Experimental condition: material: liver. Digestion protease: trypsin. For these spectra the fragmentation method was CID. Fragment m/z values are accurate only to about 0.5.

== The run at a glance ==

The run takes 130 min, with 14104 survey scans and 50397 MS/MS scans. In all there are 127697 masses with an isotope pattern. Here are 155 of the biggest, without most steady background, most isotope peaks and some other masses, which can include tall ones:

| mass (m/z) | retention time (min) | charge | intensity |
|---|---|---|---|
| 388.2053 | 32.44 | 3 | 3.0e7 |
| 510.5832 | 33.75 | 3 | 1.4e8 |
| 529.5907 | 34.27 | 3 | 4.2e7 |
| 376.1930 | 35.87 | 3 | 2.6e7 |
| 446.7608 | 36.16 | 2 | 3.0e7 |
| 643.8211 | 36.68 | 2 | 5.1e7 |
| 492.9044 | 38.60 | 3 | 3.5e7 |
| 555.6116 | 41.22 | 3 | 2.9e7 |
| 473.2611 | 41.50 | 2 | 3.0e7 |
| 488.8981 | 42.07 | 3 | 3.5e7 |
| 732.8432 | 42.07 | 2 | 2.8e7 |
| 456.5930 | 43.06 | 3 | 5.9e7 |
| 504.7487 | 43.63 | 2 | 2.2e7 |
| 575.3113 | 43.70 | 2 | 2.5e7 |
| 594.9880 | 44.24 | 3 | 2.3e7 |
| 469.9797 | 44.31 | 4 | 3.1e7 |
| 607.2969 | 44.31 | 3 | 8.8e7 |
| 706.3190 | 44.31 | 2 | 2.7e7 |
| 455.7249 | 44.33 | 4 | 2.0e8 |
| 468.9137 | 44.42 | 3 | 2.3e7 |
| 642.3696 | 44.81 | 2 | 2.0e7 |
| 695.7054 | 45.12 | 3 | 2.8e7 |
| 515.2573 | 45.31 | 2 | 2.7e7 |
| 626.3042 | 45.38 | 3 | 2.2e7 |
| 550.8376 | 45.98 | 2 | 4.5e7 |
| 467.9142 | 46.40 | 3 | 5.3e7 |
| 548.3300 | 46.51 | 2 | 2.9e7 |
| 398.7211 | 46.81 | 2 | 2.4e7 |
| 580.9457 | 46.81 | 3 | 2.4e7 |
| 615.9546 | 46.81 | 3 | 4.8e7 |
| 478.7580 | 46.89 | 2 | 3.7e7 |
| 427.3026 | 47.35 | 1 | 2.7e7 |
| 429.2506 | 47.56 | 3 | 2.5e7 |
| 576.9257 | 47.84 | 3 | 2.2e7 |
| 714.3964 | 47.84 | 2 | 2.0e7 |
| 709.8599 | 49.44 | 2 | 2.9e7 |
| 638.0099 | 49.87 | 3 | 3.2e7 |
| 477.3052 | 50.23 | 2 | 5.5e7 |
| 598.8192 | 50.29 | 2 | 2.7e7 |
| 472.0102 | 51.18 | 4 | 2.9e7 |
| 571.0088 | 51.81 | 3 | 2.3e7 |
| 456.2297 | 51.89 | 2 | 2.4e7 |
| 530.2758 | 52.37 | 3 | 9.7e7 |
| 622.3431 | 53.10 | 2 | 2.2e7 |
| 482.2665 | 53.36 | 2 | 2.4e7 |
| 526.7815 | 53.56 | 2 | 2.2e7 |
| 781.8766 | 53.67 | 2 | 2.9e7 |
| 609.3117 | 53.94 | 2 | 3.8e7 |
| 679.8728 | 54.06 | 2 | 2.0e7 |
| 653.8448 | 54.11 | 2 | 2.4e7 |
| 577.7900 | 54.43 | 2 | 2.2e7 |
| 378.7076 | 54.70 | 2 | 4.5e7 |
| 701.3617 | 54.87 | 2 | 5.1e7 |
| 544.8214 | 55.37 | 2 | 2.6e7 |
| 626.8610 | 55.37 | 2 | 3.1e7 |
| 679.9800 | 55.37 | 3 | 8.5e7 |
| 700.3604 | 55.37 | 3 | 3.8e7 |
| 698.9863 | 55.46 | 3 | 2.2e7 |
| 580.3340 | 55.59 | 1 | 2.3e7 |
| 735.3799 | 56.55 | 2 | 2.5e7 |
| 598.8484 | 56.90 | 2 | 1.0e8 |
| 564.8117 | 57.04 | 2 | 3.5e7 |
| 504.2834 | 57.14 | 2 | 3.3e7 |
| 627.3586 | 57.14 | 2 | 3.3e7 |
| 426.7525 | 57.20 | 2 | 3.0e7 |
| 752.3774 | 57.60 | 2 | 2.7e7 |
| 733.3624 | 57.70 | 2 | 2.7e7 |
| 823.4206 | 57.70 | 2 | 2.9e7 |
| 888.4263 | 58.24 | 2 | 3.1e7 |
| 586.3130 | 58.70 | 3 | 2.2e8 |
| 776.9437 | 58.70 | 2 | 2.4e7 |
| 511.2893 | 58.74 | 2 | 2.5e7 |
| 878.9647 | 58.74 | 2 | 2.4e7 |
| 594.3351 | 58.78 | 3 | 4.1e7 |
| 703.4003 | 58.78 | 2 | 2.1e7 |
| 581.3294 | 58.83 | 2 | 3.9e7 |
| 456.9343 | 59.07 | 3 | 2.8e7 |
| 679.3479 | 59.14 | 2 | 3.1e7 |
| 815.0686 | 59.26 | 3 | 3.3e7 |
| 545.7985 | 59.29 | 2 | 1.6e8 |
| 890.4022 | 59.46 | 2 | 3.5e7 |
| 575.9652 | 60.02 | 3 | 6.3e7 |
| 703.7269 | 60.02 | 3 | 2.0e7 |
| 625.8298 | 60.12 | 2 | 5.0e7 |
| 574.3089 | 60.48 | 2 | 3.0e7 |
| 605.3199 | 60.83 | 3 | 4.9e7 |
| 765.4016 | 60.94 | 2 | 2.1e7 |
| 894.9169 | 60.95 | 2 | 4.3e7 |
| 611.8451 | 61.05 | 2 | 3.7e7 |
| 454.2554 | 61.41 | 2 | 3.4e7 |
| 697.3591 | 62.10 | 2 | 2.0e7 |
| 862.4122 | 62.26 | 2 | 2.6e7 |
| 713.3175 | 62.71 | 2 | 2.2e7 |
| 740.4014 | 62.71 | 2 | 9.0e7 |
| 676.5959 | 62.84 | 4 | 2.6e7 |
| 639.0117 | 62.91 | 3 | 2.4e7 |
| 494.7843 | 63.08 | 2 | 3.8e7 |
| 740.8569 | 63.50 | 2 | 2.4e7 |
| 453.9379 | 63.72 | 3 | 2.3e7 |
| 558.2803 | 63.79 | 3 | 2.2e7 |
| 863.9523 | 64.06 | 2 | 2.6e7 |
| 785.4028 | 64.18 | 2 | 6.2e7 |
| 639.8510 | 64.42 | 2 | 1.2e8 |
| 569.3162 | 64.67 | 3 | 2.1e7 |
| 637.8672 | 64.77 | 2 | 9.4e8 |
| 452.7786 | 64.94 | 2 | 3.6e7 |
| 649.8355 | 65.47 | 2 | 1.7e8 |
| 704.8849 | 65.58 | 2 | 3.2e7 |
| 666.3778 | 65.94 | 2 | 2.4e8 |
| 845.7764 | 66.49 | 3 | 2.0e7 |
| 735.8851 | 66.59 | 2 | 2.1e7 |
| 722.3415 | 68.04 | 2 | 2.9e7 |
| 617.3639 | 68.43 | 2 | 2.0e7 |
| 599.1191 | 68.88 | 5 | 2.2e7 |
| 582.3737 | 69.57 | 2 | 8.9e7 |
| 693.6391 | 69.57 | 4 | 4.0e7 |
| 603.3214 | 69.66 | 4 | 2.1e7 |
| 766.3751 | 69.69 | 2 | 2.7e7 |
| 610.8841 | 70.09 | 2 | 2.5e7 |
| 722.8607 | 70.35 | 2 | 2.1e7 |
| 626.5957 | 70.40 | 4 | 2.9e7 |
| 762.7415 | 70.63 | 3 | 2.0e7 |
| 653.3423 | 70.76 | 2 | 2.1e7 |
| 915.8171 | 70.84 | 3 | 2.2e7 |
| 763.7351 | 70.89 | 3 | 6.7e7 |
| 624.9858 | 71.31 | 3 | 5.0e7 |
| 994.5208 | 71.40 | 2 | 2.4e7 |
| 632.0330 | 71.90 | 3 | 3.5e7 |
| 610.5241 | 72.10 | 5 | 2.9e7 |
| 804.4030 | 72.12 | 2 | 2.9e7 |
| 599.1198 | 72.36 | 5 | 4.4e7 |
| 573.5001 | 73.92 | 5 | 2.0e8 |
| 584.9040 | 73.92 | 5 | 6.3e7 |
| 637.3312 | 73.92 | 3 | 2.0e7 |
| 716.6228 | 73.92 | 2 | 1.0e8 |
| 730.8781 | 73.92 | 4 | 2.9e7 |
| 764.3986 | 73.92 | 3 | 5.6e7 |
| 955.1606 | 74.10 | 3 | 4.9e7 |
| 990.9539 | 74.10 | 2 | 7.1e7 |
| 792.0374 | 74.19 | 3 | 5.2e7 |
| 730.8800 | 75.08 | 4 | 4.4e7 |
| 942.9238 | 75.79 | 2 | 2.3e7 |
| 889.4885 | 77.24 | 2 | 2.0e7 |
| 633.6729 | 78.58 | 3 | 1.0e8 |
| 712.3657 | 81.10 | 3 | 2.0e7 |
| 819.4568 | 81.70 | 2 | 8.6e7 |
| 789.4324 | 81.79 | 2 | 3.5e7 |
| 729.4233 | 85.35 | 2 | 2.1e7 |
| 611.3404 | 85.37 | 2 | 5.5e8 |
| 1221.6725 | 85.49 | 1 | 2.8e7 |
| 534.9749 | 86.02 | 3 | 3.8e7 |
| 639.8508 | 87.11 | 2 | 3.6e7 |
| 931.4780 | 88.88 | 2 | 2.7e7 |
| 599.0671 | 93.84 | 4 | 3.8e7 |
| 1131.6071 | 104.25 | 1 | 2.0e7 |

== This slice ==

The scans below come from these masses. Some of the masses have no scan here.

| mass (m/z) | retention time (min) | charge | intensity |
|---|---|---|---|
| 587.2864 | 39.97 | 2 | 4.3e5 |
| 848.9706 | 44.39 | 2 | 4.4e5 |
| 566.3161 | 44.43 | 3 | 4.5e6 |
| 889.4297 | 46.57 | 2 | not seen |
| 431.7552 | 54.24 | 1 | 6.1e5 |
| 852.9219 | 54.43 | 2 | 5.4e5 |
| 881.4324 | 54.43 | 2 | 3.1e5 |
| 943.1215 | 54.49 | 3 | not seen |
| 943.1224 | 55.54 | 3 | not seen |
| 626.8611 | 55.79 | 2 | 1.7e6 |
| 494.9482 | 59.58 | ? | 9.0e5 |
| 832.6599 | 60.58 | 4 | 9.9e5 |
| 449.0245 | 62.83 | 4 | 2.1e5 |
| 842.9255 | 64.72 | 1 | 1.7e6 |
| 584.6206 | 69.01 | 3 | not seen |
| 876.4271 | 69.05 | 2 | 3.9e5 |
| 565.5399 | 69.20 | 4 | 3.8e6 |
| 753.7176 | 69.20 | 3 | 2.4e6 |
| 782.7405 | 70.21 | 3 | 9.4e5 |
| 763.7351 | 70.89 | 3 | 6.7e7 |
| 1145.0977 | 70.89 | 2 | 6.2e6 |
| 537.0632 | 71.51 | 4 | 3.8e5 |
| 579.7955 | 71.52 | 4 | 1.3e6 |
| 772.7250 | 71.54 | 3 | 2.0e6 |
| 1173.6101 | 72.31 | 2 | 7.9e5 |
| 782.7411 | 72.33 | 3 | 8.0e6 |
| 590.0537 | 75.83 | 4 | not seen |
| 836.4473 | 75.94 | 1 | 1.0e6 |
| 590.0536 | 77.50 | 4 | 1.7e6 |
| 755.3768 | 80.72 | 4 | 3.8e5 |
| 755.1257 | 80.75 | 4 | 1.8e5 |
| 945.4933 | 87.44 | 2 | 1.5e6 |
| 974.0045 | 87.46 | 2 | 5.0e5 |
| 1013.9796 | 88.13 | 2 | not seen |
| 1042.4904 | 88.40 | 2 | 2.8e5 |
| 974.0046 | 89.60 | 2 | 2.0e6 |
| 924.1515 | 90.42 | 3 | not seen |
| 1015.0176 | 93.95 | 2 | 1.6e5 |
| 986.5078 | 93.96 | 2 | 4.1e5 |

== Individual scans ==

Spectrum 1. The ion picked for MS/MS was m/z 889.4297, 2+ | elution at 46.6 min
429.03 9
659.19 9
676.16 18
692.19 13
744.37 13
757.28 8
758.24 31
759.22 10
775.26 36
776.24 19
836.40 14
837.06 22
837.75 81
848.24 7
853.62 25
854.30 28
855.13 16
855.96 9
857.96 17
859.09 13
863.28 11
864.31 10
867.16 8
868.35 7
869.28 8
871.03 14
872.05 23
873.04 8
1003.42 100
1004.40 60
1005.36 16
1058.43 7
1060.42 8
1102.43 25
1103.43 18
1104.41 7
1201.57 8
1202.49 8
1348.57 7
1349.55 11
Best hit: [Carbamidomethyl]-GESVM[Oxidation]VVPTLSEEEAK (prob. 30%)
Explained peaks:
- 692.19: y6
- 1003.42: y9
- 1102.43: y10
- 1201.57: y11
- 1348.57: y12
- 676.16: b6
- 775.26: b7
- 659.19: b6-NH3
- 757.28: b7-H2O
- 854.30: b8-H2O
- 1058.43: a10
- 776.24: b7 isotope
- 855.13: b8-H2O isotope
- 1004.40: y9 isotope
- 1103.43: y10 isotope

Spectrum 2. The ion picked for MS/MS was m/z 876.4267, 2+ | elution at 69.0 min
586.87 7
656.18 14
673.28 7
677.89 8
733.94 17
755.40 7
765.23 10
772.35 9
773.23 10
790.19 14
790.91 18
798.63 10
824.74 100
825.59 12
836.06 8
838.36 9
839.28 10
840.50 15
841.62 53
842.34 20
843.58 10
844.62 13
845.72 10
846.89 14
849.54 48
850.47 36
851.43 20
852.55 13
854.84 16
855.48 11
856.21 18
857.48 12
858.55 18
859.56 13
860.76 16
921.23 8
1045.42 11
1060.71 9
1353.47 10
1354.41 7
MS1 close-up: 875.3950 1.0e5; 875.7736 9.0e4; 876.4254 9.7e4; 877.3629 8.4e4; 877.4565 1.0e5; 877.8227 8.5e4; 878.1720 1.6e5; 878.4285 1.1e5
Best hit: [Carbamidomethyl]-DLISHDELFSDIYK (prob. 35%); else D[Carbamidomethyl]LISHDELFSDIYK (prob. 5%)
Explained peaks under the best match:
- 772.35: y6
- 1353.47: y11
- 733.94: y12++
- 755.40: y6-NH3
- 849.54: b7-H2O
- 1354.41: y11 isotope

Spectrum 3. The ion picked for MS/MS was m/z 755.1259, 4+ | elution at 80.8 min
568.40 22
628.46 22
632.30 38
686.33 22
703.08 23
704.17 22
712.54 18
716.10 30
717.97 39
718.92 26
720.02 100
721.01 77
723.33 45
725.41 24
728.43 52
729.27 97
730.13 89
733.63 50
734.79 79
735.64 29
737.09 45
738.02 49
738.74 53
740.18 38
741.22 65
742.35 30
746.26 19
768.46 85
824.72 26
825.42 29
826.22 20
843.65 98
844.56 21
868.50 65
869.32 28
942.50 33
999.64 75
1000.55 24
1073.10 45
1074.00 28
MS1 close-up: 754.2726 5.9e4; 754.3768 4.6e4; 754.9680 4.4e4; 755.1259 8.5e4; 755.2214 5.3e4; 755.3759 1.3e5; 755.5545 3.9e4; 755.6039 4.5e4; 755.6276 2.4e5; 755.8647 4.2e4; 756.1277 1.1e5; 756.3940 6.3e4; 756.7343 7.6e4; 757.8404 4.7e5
Best hit: IKENFQIFDFSLTEEEMKDIDALNK (prob. 90%)
Explained peaks:
- 717.97: y12++
- 768.46: y13++
- 824.72: y14++
- 868.50: y15++
- 628.46: y16+++
- 999.64: y17++
- 1073.10: y18++
- 632.30: b5
- 568.40: b9++

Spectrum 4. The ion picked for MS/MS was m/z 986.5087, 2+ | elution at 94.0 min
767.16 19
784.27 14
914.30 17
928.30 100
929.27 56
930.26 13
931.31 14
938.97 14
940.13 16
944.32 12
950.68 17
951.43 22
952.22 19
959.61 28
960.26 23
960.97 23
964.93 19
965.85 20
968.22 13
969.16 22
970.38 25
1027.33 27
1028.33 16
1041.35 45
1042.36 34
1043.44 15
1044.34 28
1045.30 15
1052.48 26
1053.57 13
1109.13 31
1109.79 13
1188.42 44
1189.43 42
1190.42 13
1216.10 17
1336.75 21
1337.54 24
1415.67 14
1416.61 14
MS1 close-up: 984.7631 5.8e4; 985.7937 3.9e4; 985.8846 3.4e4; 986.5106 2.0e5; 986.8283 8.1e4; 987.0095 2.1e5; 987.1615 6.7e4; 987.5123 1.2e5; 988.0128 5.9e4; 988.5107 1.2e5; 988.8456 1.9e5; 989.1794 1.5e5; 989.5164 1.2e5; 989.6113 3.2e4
Best hit: AEGLWNLFLPLETDPEK (prob. 90%)
Explained peaks:
- 928.30: y8
- 1041.35: y9
- 1188.42: y10
- 1415.67: y12
- 784.27: b7
- 931.31: b8
- 1044.34: b9
- 767.16: b7-NH3
- 914.30: b8-NH3
- 1027.33: b9-NH3
- 929.27: y8 isotope
- 1028.33: b9-NH3 isotope
- 1042.36: y9 isotope
- 1045.30: b9 isotope
- 1189.43: y10 isotope
- 1416.61: y12 isotope

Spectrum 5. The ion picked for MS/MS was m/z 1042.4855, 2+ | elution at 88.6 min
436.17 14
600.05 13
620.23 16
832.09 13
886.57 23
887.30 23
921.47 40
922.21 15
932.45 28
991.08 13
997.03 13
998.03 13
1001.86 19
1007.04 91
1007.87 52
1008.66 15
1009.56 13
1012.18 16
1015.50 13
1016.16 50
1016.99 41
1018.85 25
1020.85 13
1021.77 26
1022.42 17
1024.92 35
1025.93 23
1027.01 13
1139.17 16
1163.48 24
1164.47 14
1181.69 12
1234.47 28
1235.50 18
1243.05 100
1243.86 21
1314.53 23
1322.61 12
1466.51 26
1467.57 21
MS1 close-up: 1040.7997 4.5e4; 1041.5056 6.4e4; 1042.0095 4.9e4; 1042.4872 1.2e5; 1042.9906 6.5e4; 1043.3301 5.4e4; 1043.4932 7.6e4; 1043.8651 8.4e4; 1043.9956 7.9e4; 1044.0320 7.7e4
Best hit: [Carbamidomethyl]-ADC[Carbamidomethyl]TITMADSDLLALMTGK (prob. 30%); else AD[Carbamidomethyl]C[Carbamidomethyl]TITMADSDLLALMTGK (prob. 5%)
Explained peaks under the best match:
- 436.17: y4
- 620.23: y6
- 1163.48: y11
- 1234.47: y12
- 1466.51: y14
- 921.47: b8
- 600.05: b5-H2O
- 832.09: b7-H2O or y16-H2O++
- 1164.47: y11 isotope
- 1235.50: y12 isotope
- 1467.57: y14 isotope

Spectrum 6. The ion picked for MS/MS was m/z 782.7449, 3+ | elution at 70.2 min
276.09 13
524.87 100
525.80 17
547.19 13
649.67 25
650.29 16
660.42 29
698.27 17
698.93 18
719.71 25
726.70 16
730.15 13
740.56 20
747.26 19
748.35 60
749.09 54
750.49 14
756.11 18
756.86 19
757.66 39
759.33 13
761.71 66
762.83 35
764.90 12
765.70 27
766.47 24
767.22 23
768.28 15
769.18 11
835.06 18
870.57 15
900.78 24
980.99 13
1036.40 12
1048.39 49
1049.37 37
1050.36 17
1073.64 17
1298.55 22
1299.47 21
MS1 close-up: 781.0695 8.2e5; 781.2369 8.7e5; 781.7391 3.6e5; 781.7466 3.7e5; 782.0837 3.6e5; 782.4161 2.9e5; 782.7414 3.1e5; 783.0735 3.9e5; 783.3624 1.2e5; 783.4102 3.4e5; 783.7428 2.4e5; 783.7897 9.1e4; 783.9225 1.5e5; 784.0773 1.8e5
Best hit: SLGQWLQEEKVPAIYGVD[Carbamidomethyl]TR (prob. 35%)
Explained peaks:
- 276.09: y2
- 547.19: y4
- 1048.39: y9
- 524.87: y9++
- 980.99: y16++
- 1073.64: y18++
- 1298.55: b11
- 649.67: b11++
- 698.27: b12++
- 900.78: b16++
- 1049.37: y9 isotope
- 1299.47: b11 isotope

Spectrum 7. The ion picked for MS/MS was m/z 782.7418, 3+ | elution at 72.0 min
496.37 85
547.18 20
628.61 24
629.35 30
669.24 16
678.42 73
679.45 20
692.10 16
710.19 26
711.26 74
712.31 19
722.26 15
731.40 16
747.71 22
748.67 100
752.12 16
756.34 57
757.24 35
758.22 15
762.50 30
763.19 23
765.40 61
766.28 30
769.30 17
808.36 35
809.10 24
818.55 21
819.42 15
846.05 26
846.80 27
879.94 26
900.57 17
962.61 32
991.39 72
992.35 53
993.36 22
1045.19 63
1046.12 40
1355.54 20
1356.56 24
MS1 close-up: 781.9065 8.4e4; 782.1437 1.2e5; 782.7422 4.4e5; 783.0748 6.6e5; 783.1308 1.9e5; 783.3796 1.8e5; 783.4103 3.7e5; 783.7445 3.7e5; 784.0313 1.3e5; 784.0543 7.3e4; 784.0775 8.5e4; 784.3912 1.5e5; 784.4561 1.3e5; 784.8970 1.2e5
Best hit: [Carbamidomethyl]-SLGQWLQEEKVPAIYGVDTR (prob. 35%)
Explained peaks:
- 547.18: y5
- 710.19: y6
- 991.39: y9
- 496.37: y9++
- 1045.19: y18++
- 628.61: b10++
- 1355.54: b11
- 678.42: b11++
- 762.50: b13++
- 900.57: b15++
- 669.24: b11-H2O++
- 992.35: y9 isotope

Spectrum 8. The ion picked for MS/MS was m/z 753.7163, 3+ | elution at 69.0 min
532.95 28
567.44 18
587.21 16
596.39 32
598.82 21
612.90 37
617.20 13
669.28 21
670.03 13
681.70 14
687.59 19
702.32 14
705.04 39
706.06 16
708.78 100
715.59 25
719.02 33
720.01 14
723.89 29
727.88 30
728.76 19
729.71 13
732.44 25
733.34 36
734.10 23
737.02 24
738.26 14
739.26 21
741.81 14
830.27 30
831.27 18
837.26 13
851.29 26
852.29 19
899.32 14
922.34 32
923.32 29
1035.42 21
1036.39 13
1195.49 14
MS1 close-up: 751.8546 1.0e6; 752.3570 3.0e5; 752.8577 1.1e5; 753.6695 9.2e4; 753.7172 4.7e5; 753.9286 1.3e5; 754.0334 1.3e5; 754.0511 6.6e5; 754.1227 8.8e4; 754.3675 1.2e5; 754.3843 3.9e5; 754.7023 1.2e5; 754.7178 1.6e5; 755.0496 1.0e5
Best hit: FRLSYYPHC[Carbamidomethyl]LASFTELVR (prob. 90%)
Explained peaks:
- 617.20: y5
- 851.29: y7
- 922.34: y8
- 1035.42: y9
- 1195.49: y10
- 715.59: y12++
- 830.27: b6
- 532.95: b8++
- 612.90: b9++
- 669.28: b10++
- 705.04: b11++
- 739.26: b12-H2O++
- 899.32: a7
- 831.27: b6 isotope
- 1036.39: y9 isotope

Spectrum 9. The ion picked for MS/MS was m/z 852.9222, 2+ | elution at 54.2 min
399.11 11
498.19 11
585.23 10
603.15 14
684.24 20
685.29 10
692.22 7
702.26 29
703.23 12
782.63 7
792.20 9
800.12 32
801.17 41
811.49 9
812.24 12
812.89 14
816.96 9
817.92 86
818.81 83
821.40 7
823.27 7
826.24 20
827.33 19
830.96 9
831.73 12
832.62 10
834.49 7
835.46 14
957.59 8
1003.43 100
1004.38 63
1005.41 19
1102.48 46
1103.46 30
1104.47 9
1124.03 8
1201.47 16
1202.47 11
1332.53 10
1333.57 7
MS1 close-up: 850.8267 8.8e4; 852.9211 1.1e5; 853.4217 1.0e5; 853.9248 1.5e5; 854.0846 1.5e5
Best hit: GESVMVVPTLSEEEAK (prob. 90%)
Explained peaks:
- 692.22: y6
- 1003.43: y9
- 1102.48: y10
- 1201.47: y11
- 1332.53: y12
- 603.15: b6
- 702.26: b7
- 585.23: b6-H2O
- 684.24: b7-H2O
- 685.29: b7-H2O isotope
- 703.23: b7 isotope
- 1004.38: y9 isotope
- 1103.46: y10 isotope
- 1202.47: y11 isotope
- 1333.57: y12 isotope

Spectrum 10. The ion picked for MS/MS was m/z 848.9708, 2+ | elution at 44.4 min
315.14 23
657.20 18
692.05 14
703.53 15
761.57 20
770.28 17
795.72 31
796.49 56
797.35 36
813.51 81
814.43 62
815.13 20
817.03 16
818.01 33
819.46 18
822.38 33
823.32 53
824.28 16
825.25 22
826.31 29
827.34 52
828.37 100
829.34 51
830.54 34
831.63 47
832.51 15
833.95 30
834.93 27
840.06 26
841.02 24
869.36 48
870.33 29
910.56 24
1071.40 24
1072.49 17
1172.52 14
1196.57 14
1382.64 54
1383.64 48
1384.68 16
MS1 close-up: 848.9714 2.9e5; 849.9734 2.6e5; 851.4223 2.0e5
Best hit: SARPLTGGEPVSLGSLR (prob. 85%)
Explained peaks:
- 828.37: y8
- 1071.40: y11
- 1172.52: y12
- 1382.64: y14
- 692.05: y14++
- 315.14: b3
- 869.36: b9
- 840.06: p-H2O++
- 829.34: y8 isotope
- 870.33: b9 isotope
- 1072.49: y11 isotope
- 1383.64: y14 isotope

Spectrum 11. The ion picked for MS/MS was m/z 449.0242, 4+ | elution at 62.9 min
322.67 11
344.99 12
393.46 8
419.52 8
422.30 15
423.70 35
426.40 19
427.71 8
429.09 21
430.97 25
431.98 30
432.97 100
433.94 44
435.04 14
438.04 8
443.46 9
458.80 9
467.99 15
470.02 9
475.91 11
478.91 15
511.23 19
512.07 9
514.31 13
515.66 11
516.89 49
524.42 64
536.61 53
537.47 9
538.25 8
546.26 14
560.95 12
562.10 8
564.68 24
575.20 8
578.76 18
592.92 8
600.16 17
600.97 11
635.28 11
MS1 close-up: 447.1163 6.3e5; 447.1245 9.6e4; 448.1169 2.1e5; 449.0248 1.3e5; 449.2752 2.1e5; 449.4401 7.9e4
Best hit: none found

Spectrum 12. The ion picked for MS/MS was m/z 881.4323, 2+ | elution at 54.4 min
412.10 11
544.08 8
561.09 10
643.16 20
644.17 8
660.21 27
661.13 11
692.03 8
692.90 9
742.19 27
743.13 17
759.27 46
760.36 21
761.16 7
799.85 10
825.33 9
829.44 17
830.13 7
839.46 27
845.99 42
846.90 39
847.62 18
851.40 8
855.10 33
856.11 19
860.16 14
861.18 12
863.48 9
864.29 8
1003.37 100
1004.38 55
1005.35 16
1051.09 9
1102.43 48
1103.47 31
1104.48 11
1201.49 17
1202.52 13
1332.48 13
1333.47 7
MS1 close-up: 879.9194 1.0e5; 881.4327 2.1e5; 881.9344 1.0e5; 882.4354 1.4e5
Best hit: [Carbamidomethyl]-GESVMVVPTLSEEEAK (prob. 25%); else GE[Carbamidomethyl]SVMVVPTLSEEEAK (prob. 10%)
Explained peaks under the best match:
- 1003.37: y9
- 1102.43: y10
- 1201.49: y11
- 1332.48: y12
- 561.09: b5
- 660.21: b6
- 759.27: b7
- 412.10: b4-H2O
- 544.08: b5-NH3
- 643.16: b6-NH3
- 742.19: b7-NH3
- 644.17: b6-NH3 isotope
- 661.13: b6 isotope
- 743.13: b7-NH3 isotope
- 760.36: b7 isotope
- 1004.38: y9 isotope
- 1103.47: y10 isotope
- 1202.52: y11 isotope
- 1333.47: y12 isotope

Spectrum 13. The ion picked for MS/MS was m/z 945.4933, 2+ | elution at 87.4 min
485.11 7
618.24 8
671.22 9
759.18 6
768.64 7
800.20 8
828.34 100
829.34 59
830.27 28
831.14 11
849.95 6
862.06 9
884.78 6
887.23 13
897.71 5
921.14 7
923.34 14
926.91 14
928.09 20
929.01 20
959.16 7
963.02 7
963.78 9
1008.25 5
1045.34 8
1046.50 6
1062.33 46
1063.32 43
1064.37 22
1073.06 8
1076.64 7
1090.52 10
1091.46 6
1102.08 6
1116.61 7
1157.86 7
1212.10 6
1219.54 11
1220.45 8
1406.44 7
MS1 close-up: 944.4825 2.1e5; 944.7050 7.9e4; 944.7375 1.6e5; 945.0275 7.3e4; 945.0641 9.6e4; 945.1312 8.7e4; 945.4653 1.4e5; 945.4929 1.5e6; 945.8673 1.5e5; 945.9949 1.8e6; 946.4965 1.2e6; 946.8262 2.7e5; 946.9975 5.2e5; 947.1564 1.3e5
Best hit: DIQQWEYVPLGPFLGK (prob. 90%)
Explained peaks:
- 618.24: y6
- 828.34: y8
- 1090.52: y10
- 1219.54: y11
- 485.11: b4
- 671.22: b5
- 800.20: b6
- 1062.33: b8
- 1045.34: b8-NH3
- 829.34: y8 isotope
- 1046.50: b8-NH3 isotope
- 1091.46: y10 isotope
- 1220.45: y11 isotope

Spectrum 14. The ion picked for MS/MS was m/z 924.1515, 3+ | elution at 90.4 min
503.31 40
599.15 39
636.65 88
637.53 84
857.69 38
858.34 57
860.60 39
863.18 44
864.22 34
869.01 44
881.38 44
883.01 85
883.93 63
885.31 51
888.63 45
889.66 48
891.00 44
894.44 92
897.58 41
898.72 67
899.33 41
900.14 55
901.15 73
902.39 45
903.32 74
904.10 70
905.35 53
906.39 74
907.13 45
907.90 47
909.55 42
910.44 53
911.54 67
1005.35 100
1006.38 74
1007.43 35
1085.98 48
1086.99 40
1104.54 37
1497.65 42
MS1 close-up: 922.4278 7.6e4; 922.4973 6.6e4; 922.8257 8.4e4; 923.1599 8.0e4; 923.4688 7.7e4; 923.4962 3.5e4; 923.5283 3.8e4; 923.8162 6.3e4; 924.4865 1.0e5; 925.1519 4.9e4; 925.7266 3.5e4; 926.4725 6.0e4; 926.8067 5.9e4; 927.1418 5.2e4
Best hit: none found

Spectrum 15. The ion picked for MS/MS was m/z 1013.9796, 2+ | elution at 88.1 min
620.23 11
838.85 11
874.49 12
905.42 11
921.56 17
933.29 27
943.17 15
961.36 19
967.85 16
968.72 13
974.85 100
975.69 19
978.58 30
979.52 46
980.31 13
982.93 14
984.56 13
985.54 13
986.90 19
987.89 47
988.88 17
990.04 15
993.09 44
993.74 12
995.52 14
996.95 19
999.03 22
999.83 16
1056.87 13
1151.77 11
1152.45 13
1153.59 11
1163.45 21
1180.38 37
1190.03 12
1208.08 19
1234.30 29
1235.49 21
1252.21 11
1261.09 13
Best hit: ADC[Carbamidomethyl]TITMADSDLLALMTGK (prob. 90%)
Explained peaks:
- 620.23: y6
- 961.36: y9
- 1163.45: y11
- 978.58: y18++
- 979.52: b9

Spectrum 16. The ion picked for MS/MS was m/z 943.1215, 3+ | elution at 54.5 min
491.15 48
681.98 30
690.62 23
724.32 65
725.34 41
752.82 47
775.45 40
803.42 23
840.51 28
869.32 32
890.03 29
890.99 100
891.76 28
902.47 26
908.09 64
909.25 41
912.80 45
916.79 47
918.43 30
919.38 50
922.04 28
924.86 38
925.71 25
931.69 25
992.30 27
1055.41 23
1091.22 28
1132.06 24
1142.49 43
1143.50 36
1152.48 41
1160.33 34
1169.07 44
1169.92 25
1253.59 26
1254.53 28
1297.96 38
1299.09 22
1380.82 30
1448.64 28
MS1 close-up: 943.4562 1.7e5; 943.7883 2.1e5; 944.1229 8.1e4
Best hit: none found

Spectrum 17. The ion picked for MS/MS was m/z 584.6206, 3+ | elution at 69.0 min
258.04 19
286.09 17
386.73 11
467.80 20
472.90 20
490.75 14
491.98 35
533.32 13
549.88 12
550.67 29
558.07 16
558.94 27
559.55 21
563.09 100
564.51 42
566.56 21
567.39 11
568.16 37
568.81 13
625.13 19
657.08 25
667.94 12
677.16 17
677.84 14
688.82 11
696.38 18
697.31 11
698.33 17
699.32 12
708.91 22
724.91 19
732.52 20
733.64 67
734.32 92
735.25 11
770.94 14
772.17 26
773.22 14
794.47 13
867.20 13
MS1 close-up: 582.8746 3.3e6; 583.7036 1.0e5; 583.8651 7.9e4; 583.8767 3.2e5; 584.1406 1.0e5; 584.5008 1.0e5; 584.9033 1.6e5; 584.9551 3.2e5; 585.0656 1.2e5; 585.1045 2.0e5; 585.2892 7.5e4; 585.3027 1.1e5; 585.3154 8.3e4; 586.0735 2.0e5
Best hit: [Carbamidomethyl]-DLISHDELFSDIYK (prob. 30%); else D[Carbamidomethyl]LISHDELFSDIYK (prob. 5%)
Explained peaks under the best match:
- 625.13: y5
- 772.17: y6
- 386.73: y6++
- 677.16: y11++
- 734.32: y12++
- 286.09: b2
- 867.20: b7
- 490.75: b8++
- 564.51: b9++
- 794.47: b13-H2O++
- 258.04: a2
- 773.22: y6 isotope

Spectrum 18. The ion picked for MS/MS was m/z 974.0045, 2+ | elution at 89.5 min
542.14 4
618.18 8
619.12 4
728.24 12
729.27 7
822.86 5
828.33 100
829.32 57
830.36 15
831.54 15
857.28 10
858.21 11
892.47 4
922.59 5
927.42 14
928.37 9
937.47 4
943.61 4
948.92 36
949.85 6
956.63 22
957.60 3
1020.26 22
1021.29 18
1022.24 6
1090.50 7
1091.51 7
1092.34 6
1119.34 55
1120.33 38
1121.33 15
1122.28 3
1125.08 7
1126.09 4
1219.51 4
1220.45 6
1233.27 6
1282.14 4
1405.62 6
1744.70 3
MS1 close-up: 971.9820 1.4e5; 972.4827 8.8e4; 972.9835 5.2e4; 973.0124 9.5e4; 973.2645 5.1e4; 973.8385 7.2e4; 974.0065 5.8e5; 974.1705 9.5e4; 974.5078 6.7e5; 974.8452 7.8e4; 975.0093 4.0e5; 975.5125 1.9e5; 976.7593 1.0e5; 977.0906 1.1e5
Best hit: [Carbamidomethyl]-DIQQWEYVPLGPFLGK (prob. 40%)
Explained peaks:
- 618.18: y6
- 828.33: y8
- 927.42: y9
- 1090.50: y10
- 1219.51: y11
- 1405.62: y12
- 542.14: b4
- 728.24: b5
- 857.28: b6
- 1020.26: b7
- 1119.34: b8
- 619.12: y6 isotope
- 729.27: b5 isotope
- 829.32: y8 isotope
- 928.37: y9 isotope
- 1021.29: b7 isotope
- 1120.33: b8 isotope

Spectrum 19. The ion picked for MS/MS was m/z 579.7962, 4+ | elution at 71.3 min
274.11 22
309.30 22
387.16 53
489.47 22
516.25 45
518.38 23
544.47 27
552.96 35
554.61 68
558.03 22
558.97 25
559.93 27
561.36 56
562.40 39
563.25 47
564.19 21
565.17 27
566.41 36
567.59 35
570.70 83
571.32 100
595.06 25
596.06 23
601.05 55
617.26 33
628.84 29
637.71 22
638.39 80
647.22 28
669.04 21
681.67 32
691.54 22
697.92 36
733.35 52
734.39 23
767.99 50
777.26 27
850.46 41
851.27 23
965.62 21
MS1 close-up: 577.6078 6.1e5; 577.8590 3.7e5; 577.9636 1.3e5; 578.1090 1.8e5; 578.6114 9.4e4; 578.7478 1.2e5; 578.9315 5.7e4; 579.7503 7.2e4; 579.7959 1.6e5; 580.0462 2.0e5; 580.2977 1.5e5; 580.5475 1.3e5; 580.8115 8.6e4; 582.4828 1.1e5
Compared with scan 8, the neutral mass is about 57.03 Da heavier. Shared peaks include that scan's y5. Moved by the same mass, divided by the ion's charge: that scan's b10++ to 697.92, b11++ to 733.35.
Best hit: [Carbamidomethyl]-FRLSYYPHC[Carbamidomethyl]LASFTELVR (prob. 55%); else FRLSYYPH[Carbamidomethyl]C[Carbamidomethyl]LASFTELVR (prob. 10%)
Explained peaks under the best match:
- 274.11: y2
- 387.16: y3
- 516.25: y4
- 617.26: y5
- 309.30: y5++
- 697.92: b10++
- 733.35: b11++
- 489.47: b11+++
- 777.26: b12++
- 850.46: b13++
- 601.05: b14+++
- 965.62: b15++
- 681.67: b16+++
- 518.38: y9++ or b12+++
- 561.36: b4 or b8++

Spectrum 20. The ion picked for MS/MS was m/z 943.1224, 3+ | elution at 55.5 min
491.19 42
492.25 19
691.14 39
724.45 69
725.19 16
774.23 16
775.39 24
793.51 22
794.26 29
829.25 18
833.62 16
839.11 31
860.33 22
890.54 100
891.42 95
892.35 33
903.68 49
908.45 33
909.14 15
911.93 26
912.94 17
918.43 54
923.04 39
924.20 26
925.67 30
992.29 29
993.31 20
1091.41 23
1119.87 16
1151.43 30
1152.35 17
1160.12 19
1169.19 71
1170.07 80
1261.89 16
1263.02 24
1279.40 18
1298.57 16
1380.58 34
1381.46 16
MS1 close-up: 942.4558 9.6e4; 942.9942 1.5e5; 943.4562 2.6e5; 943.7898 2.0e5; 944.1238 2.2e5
Best hit: [Carbamidomethyl]-VAAVETEHGSIQTPC[Carbamidomethyl]VVNC[Carbamidomethyl]AGVWASK (prob. 25%); else VAAVETEH[Carbamidomethyl]GSIQTPC[Carbamidomethyl]VVNC[Carbamidomethyl]AGVWASK (prob. 5%)
Explained peaks under the best match:
- 491.19: y4
- 992.29: y9
- 1091.41: y10
- 724.45: y13++
- 839.11: y15++
- 1151.43: b11
- 1279.40: b12
- 1380.58: b13
- 918.43: b17++
- 1119.87: b21++
- 1169.19: b22++
- 1261.89: b23++
- 1160.12: b22-H2O++
- 691.14: y19+++ or b13++
- 993.31: y9 isotope
- 1152.35: b11 isotope
- 1381.46: b13 isotope

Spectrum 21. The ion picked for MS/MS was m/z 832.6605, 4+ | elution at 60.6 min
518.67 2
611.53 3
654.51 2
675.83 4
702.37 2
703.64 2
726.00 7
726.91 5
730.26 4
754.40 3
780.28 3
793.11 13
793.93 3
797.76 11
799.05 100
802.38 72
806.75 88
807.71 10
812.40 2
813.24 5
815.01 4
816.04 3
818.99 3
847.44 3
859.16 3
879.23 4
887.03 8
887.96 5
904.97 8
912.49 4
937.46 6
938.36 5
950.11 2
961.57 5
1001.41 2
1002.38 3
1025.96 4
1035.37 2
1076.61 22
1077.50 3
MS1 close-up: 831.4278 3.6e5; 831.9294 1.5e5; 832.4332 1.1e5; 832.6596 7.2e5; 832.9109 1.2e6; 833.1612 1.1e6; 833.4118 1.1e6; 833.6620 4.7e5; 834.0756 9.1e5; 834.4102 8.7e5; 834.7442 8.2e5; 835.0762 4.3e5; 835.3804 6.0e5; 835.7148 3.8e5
Best hit: no confident match

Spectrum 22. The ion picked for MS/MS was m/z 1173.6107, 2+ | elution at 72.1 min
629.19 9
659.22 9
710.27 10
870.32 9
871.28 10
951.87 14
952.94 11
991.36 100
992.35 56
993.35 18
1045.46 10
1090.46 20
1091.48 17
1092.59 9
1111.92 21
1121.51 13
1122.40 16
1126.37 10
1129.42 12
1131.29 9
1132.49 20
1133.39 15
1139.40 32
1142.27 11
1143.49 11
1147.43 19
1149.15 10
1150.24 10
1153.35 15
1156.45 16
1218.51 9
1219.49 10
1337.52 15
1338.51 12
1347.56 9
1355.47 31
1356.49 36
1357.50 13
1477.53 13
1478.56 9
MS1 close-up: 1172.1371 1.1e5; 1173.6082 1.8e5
Best hit: [Carbamidomethyl]-SLGQWLQEEKVPAIYGVDTR (prob. 35%)
Explained peaks:
- 710.27: y6
- 991.36: y9
- 1090.46: y10
- 1218.51: y11
- 1347.56: y12
- 629.19: b5
- 870.32: b7
- 1355.47: b11
- 1337.52: b11-H2O
- 992.35: y9 isotope
- 1091.48: y10 isotope

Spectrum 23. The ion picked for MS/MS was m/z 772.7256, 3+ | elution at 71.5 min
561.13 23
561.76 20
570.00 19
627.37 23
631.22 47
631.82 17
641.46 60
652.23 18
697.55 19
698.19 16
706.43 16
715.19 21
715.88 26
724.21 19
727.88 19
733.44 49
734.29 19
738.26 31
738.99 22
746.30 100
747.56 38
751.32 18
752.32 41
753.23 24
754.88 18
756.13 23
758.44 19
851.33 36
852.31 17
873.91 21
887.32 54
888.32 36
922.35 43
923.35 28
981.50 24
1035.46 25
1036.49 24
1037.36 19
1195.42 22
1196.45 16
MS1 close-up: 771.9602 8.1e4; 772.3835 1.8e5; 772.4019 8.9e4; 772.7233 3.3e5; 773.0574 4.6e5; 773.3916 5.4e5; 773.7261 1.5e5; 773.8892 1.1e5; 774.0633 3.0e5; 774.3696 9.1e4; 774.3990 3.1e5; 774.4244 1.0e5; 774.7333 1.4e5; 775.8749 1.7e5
Best hit: [Carbamidomethyl]-FRLSYYPHC[Carbamidomethyl]LASFTELVR (prob. 35%)
Explained peaks:
- 851.33: y7
- 922.35: y8
- 1035.46: y9
- 1195.42: y10
- 715.19: y12++
- 887.32: b6
- 641.46: b9++
- 698.19: b10++
- 733.44: b11++
- 746.30: y6-H2O
- 561.13: b4 or b8++
- 724.21: b5 or b11-H2O++
- 852.31: y7 isotope
- 888.32: b6 isotope
- 923.35: y8 isotope
- 1196.45: y10 isotope

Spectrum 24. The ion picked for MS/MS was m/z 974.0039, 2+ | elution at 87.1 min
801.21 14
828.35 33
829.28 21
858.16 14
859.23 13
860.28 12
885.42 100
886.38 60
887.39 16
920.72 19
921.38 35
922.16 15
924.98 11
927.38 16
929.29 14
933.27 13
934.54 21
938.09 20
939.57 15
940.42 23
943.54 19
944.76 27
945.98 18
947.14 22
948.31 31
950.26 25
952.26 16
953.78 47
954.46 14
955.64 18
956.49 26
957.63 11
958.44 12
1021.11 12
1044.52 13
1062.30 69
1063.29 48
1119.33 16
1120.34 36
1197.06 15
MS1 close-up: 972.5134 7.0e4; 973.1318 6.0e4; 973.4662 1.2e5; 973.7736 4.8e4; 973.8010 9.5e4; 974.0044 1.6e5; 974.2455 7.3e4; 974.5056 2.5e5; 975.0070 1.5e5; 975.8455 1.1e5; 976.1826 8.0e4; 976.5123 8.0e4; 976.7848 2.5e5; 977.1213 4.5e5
Best hit: unassigned

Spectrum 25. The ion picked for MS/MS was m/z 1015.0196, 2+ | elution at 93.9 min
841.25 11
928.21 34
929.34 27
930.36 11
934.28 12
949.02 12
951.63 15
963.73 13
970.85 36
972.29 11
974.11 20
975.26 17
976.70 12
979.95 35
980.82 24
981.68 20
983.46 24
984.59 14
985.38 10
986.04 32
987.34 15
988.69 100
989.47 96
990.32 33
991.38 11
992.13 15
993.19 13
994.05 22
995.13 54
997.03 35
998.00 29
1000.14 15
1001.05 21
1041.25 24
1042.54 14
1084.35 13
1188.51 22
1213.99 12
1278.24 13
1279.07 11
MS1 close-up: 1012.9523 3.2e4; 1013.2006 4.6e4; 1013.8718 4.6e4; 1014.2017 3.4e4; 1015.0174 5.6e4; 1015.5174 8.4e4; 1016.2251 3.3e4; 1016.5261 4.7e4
Best hit: no reliable match

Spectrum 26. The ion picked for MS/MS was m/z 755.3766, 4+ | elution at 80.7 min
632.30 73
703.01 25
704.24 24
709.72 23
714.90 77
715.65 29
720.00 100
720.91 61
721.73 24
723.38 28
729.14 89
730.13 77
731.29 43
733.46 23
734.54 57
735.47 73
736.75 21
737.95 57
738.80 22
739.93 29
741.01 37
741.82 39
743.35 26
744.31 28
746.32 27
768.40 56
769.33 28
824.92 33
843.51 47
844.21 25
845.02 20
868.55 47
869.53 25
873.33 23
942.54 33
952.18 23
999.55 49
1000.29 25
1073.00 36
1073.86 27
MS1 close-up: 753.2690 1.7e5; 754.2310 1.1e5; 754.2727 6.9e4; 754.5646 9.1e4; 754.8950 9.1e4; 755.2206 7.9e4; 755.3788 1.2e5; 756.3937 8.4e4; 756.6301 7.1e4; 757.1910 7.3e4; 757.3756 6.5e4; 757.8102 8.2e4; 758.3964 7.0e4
Best hit: IKENFQIFDFSLTEEEMKDIDALNK selected as M+1 (prob. 90%)
Explained peaks:
- 768.40: y13++
- 824.92: y14++
- 868.55: y15++
- 999.55: y17++
- 1073.00: y18++
- 632.30: b5
- 873.33: b7
- 741.82: b12++
- 744.31: b18+++
- 743.35: b6-NH3

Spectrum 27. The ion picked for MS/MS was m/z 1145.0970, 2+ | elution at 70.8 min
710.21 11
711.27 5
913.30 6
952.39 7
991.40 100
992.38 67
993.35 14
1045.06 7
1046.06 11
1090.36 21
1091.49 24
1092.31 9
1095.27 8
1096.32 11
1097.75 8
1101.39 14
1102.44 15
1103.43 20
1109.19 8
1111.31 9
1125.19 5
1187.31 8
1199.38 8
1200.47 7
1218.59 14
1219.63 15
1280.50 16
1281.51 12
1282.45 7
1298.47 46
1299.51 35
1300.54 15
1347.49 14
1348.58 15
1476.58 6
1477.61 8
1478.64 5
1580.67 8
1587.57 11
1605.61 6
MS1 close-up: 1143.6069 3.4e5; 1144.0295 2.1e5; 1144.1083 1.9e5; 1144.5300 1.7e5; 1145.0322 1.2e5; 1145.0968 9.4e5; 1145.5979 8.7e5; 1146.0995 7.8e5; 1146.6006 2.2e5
Best hit: SLGQWLQEEKVPAIYGVDTR (prob. 90%)
Explained peaks:
- 710.21: y6
- 991.40: y9
- 1090.36: y10
- 1218.59: y11
- 1347.49: y12
- 1476.58: y13
- 952.39: y16++
- 1045.06: y18++
- 1101.39: y19++
- 1199.38: b10
- 1298.47: b11
- 1587.57: y14-NH3
- 1280.50: b11-H2O
- 711.27: y6 isotope
- 992.38: y9 isotope
- 1299.51: b11 isotope

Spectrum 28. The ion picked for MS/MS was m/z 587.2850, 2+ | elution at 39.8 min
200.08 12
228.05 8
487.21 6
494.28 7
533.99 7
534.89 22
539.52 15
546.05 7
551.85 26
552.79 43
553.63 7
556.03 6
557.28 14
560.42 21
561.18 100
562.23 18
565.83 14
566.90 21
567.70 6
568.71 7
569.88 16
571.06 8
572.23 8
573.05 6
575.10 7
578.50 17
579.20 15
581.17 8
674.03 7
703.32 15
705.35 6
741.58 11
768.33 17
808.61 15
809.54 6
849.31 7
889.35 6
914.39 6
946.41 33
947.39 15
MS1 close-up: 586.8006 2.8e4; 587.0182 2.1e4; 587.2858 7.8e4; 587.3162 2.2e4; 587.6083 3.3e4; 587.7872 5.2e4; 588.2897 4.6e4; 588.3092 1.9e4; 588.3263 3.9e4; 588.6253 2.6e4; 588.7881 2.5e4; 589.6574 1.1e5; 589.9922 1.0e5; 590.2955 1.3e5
Best hit: [Carbamidomethyl]-AVGWNEVEGR (prob. 30%)
Explained peaks:
- 703.32: y6
- 889.35: y7
- 946.41: y8
- 228.05: b2
- 572.23: y5-NH3
- 200.08: a2
- 557.28: a5
- 914.39: a8
- 578.50: p-H2O++
- 947.39: y8 isotope

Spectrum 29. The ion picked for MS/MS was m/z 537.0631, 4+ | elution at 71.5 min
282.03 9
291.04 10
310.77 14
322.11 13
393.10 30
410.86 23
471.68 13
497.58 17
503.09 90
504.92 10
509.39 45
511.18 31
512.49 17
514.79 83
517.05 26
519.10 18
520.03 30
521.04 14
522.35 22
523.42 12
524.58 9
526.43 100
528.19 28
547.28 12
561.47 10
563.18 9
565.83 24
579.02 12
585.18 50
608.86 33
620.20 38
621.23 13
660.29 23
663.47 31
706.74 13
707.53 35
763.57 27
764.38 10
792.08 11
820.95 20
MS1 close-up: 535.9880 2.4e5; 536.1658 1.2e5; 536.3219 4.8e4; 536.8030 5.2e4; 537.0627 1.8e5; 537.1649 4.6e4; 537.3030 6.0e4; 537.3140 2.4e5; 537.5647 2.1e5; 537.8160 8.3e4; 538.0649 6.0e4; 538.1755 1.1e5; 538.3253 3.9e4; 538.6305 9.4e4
Best hit: LRPVAGLLSSRDFLGGLAFR (prob. 90%)
Explained peaks:
- 322.11: y2
- 393.10: y3
- 563.18: y5
- 310.77: y6++
- 663.47: y12++
- 707.53: b7
- 410.86: b8++
- 706.74: b13++
- 763.57: b14++
- 792.08: b15++
- 585.18: b17+++
- 608.86: b18+++
- 509.39: b14+++ or a5
- 620.20: y6 or y11++

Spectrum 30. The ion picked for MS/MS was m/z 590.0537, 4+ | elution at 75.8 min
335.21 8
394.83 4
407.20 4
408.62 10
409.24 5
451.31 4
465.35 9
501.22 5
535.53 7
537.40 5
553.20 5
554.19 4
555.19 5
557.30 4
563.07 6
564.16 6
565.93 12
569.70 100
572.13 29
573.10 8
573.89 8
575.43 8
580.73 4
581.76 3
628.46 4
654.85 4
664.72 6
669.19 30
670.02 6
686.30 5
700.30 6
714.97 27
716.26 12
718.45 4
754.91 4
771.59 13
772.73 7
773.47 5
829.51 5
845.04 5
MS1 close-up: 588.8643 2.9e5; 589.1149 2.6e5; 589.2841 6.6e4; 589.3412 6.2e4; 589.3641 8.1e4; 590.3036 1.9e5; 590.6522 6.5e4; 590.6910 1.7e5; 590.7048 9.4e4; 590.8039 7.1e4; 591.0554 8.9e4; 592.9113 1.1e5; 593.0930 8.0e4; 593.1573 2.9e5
Best hit: IRFHDFLGDSWGILFSH[Carbamidomethyl]PR (prob. 65%)
Explained peaks:
- 553.20: y4
- 700.30: y5
- 686.30: y11++
- 714.97: y12++
- 771.59: y13++
- 845.04: y14++
- 669.19: b5
- 335.21: b5++
- 408.62: b6++
- 465.35: b7++
- 716.26: b12++
- 829.51: b14++
- 670.02: b5 isotope

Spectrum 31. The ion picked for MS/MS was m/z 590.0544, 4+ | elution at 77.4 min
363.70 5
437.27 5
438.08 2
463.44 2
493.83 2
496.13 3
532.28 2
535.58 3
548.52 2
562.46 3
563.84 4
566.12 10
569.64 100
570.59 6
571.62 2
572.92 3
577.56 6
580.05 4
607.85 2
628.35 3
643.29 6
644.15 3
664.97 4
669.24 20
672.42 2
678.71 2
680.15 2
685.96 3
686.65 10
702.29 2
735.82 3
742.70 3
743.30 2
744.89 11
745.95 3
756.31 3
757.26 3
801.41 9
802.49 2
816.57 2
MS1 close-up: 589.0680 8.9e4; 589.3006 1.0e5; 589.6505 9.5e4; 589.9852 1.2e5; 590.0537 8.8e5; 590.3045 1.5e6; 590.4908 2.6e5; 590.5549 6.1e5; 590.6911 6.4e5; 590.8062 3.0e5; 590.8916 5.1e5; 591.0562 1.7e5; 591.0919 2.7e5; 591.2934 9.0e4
Best hit: [Carbamidomethyl]-IRFHDFLGDSWGILFSHPR (prob. 45%); else IRFH[Carbamidomethyl]DFLGDSWGILFSHPR (prob. 20%); else IRFHD[Carbamidomethyl]FLGDSWGILFSHPR (prob. 5%)
Explained peaks under the best match:
- 496.13: y4
- 643.29: y5
- 756.31: y6
- 686.65: y12++
- 744.89: b12++
- 801.41: b13++
- 644.15: y5 isotope

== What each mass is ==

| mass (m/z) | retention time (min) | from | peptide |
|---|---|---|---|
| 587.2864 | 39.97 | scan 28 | [Carbamidomethyl]-AVGWNEVEGR (only a guess) |
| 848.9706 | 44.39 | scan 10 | SARPLTGGEPVSLGSLR |
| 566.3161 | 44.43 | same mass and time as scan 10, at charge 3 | SARPLTGGEPVSLGSLR |
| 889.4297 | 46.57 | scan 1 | [Carbamidomethyl]-GESVM[Oxidation]VVPTLSEEEAK (only a guess) |
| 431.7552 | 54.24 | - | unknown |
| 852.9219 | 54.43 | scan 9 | GESVMVVPTLSEEEAK |
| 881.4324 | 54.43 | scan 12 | [Carbamidomethyl]-GESVMVVPTLSEEEAK (only a guess) |
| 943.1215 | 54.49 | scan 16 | unknown |
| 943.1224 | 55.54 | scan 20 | [Carbamidomethyl]-VAAVETEHGSIQTPC[Carbamidomethyl]VVNC[Carbamidomethyl]AGVWASK (only a guess) |
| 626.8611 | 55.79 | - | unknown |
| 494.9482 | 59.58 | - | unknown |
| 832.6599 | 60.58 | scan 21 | unknown |
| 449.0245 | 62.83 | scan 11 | unknown |
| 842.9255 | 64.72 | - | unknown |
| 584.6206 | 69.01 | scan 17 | [Carbamidomethyl]-DLISHDELFSDIYK (only a guess) |
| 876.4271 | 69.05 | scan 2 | [Carbamidomethyl]-DLISHDELFSDIYK (only a guess) |
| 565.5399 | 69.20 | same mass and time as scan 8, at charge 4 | FRLSYYPHC[Carbamidomethyl]LASFTELVR |
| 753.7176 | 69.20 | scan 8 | FRLSYYPHC[Carbamidomethyl]LASFTELVR |
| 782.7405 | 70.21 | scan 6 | SLGQWLQEEKVPAIYGVD[Carbamidomethyl]TR (only a guess) |
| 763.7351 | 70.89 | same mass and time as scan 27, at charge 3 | SLGQWLQEEKVPAIYGVDTR |
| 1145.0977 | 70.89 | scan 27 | SLGQWLQEEKVPAIYGVDTR |
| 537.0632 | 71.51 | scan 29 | LRPVAGLLSSRDFLGGLAFR |
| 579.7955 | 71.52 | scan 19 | [Carbamidomethyl]-FRLSYYPHC[Carbamidomethyl]LASFTELVR (uncertain) |
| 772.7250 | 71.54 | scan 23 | [Carbamidomethyl]-FRLSYYPHC[Carbamidomethyl]LASFTELVR (only a guess) |
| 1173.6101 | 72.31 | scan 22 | [Carbamidomethyl]-SLGQWLQEEKVPAIYGVDTR (only a guess) |
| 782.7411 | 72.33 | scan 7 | [Carbamidomethyl]-SLGQWLQEEKVPAIYGVDTR (only a guess) |
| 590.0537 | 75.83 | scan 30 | IRFHDFLGDSWGILFSH[Carbamidomethyl]PR (uncertain) |
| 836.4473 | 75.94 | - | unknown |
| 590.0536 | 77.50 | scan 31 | [Carbamidomethyl]-IRFHDFLGDSWGILFSHPR (only a guess) |
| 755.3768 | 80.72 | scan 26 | IKENFQIFDFSLTEEEMKDIDALNK selected as M+1 |
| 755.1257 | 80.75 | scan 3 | IKENFQIFDFSLTEEEMKDIDALNK |
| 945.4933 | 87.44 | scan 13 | DIQQWEYVPLGPFLGK |
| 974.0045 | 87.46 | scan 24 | unknown |
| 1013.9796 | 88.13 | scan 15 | ADC[Carbamidomethyl]TITMADSDLLALMTGK |
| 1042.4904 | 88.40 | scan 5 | [Carbamidomethyl]-ADC[Carbamidomethyl]TITMADSDLLALMTGK (only a guess) |
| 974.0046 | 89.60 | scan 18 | [Carbamidomethyl]-DIQQWEYVPLGPFLGK (only a guess) |
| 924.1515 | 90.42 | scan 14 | unknown |
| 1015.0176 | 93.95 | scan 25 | unknown |
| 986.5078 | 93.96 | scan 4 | AEGLWNLFLPLETDPEK |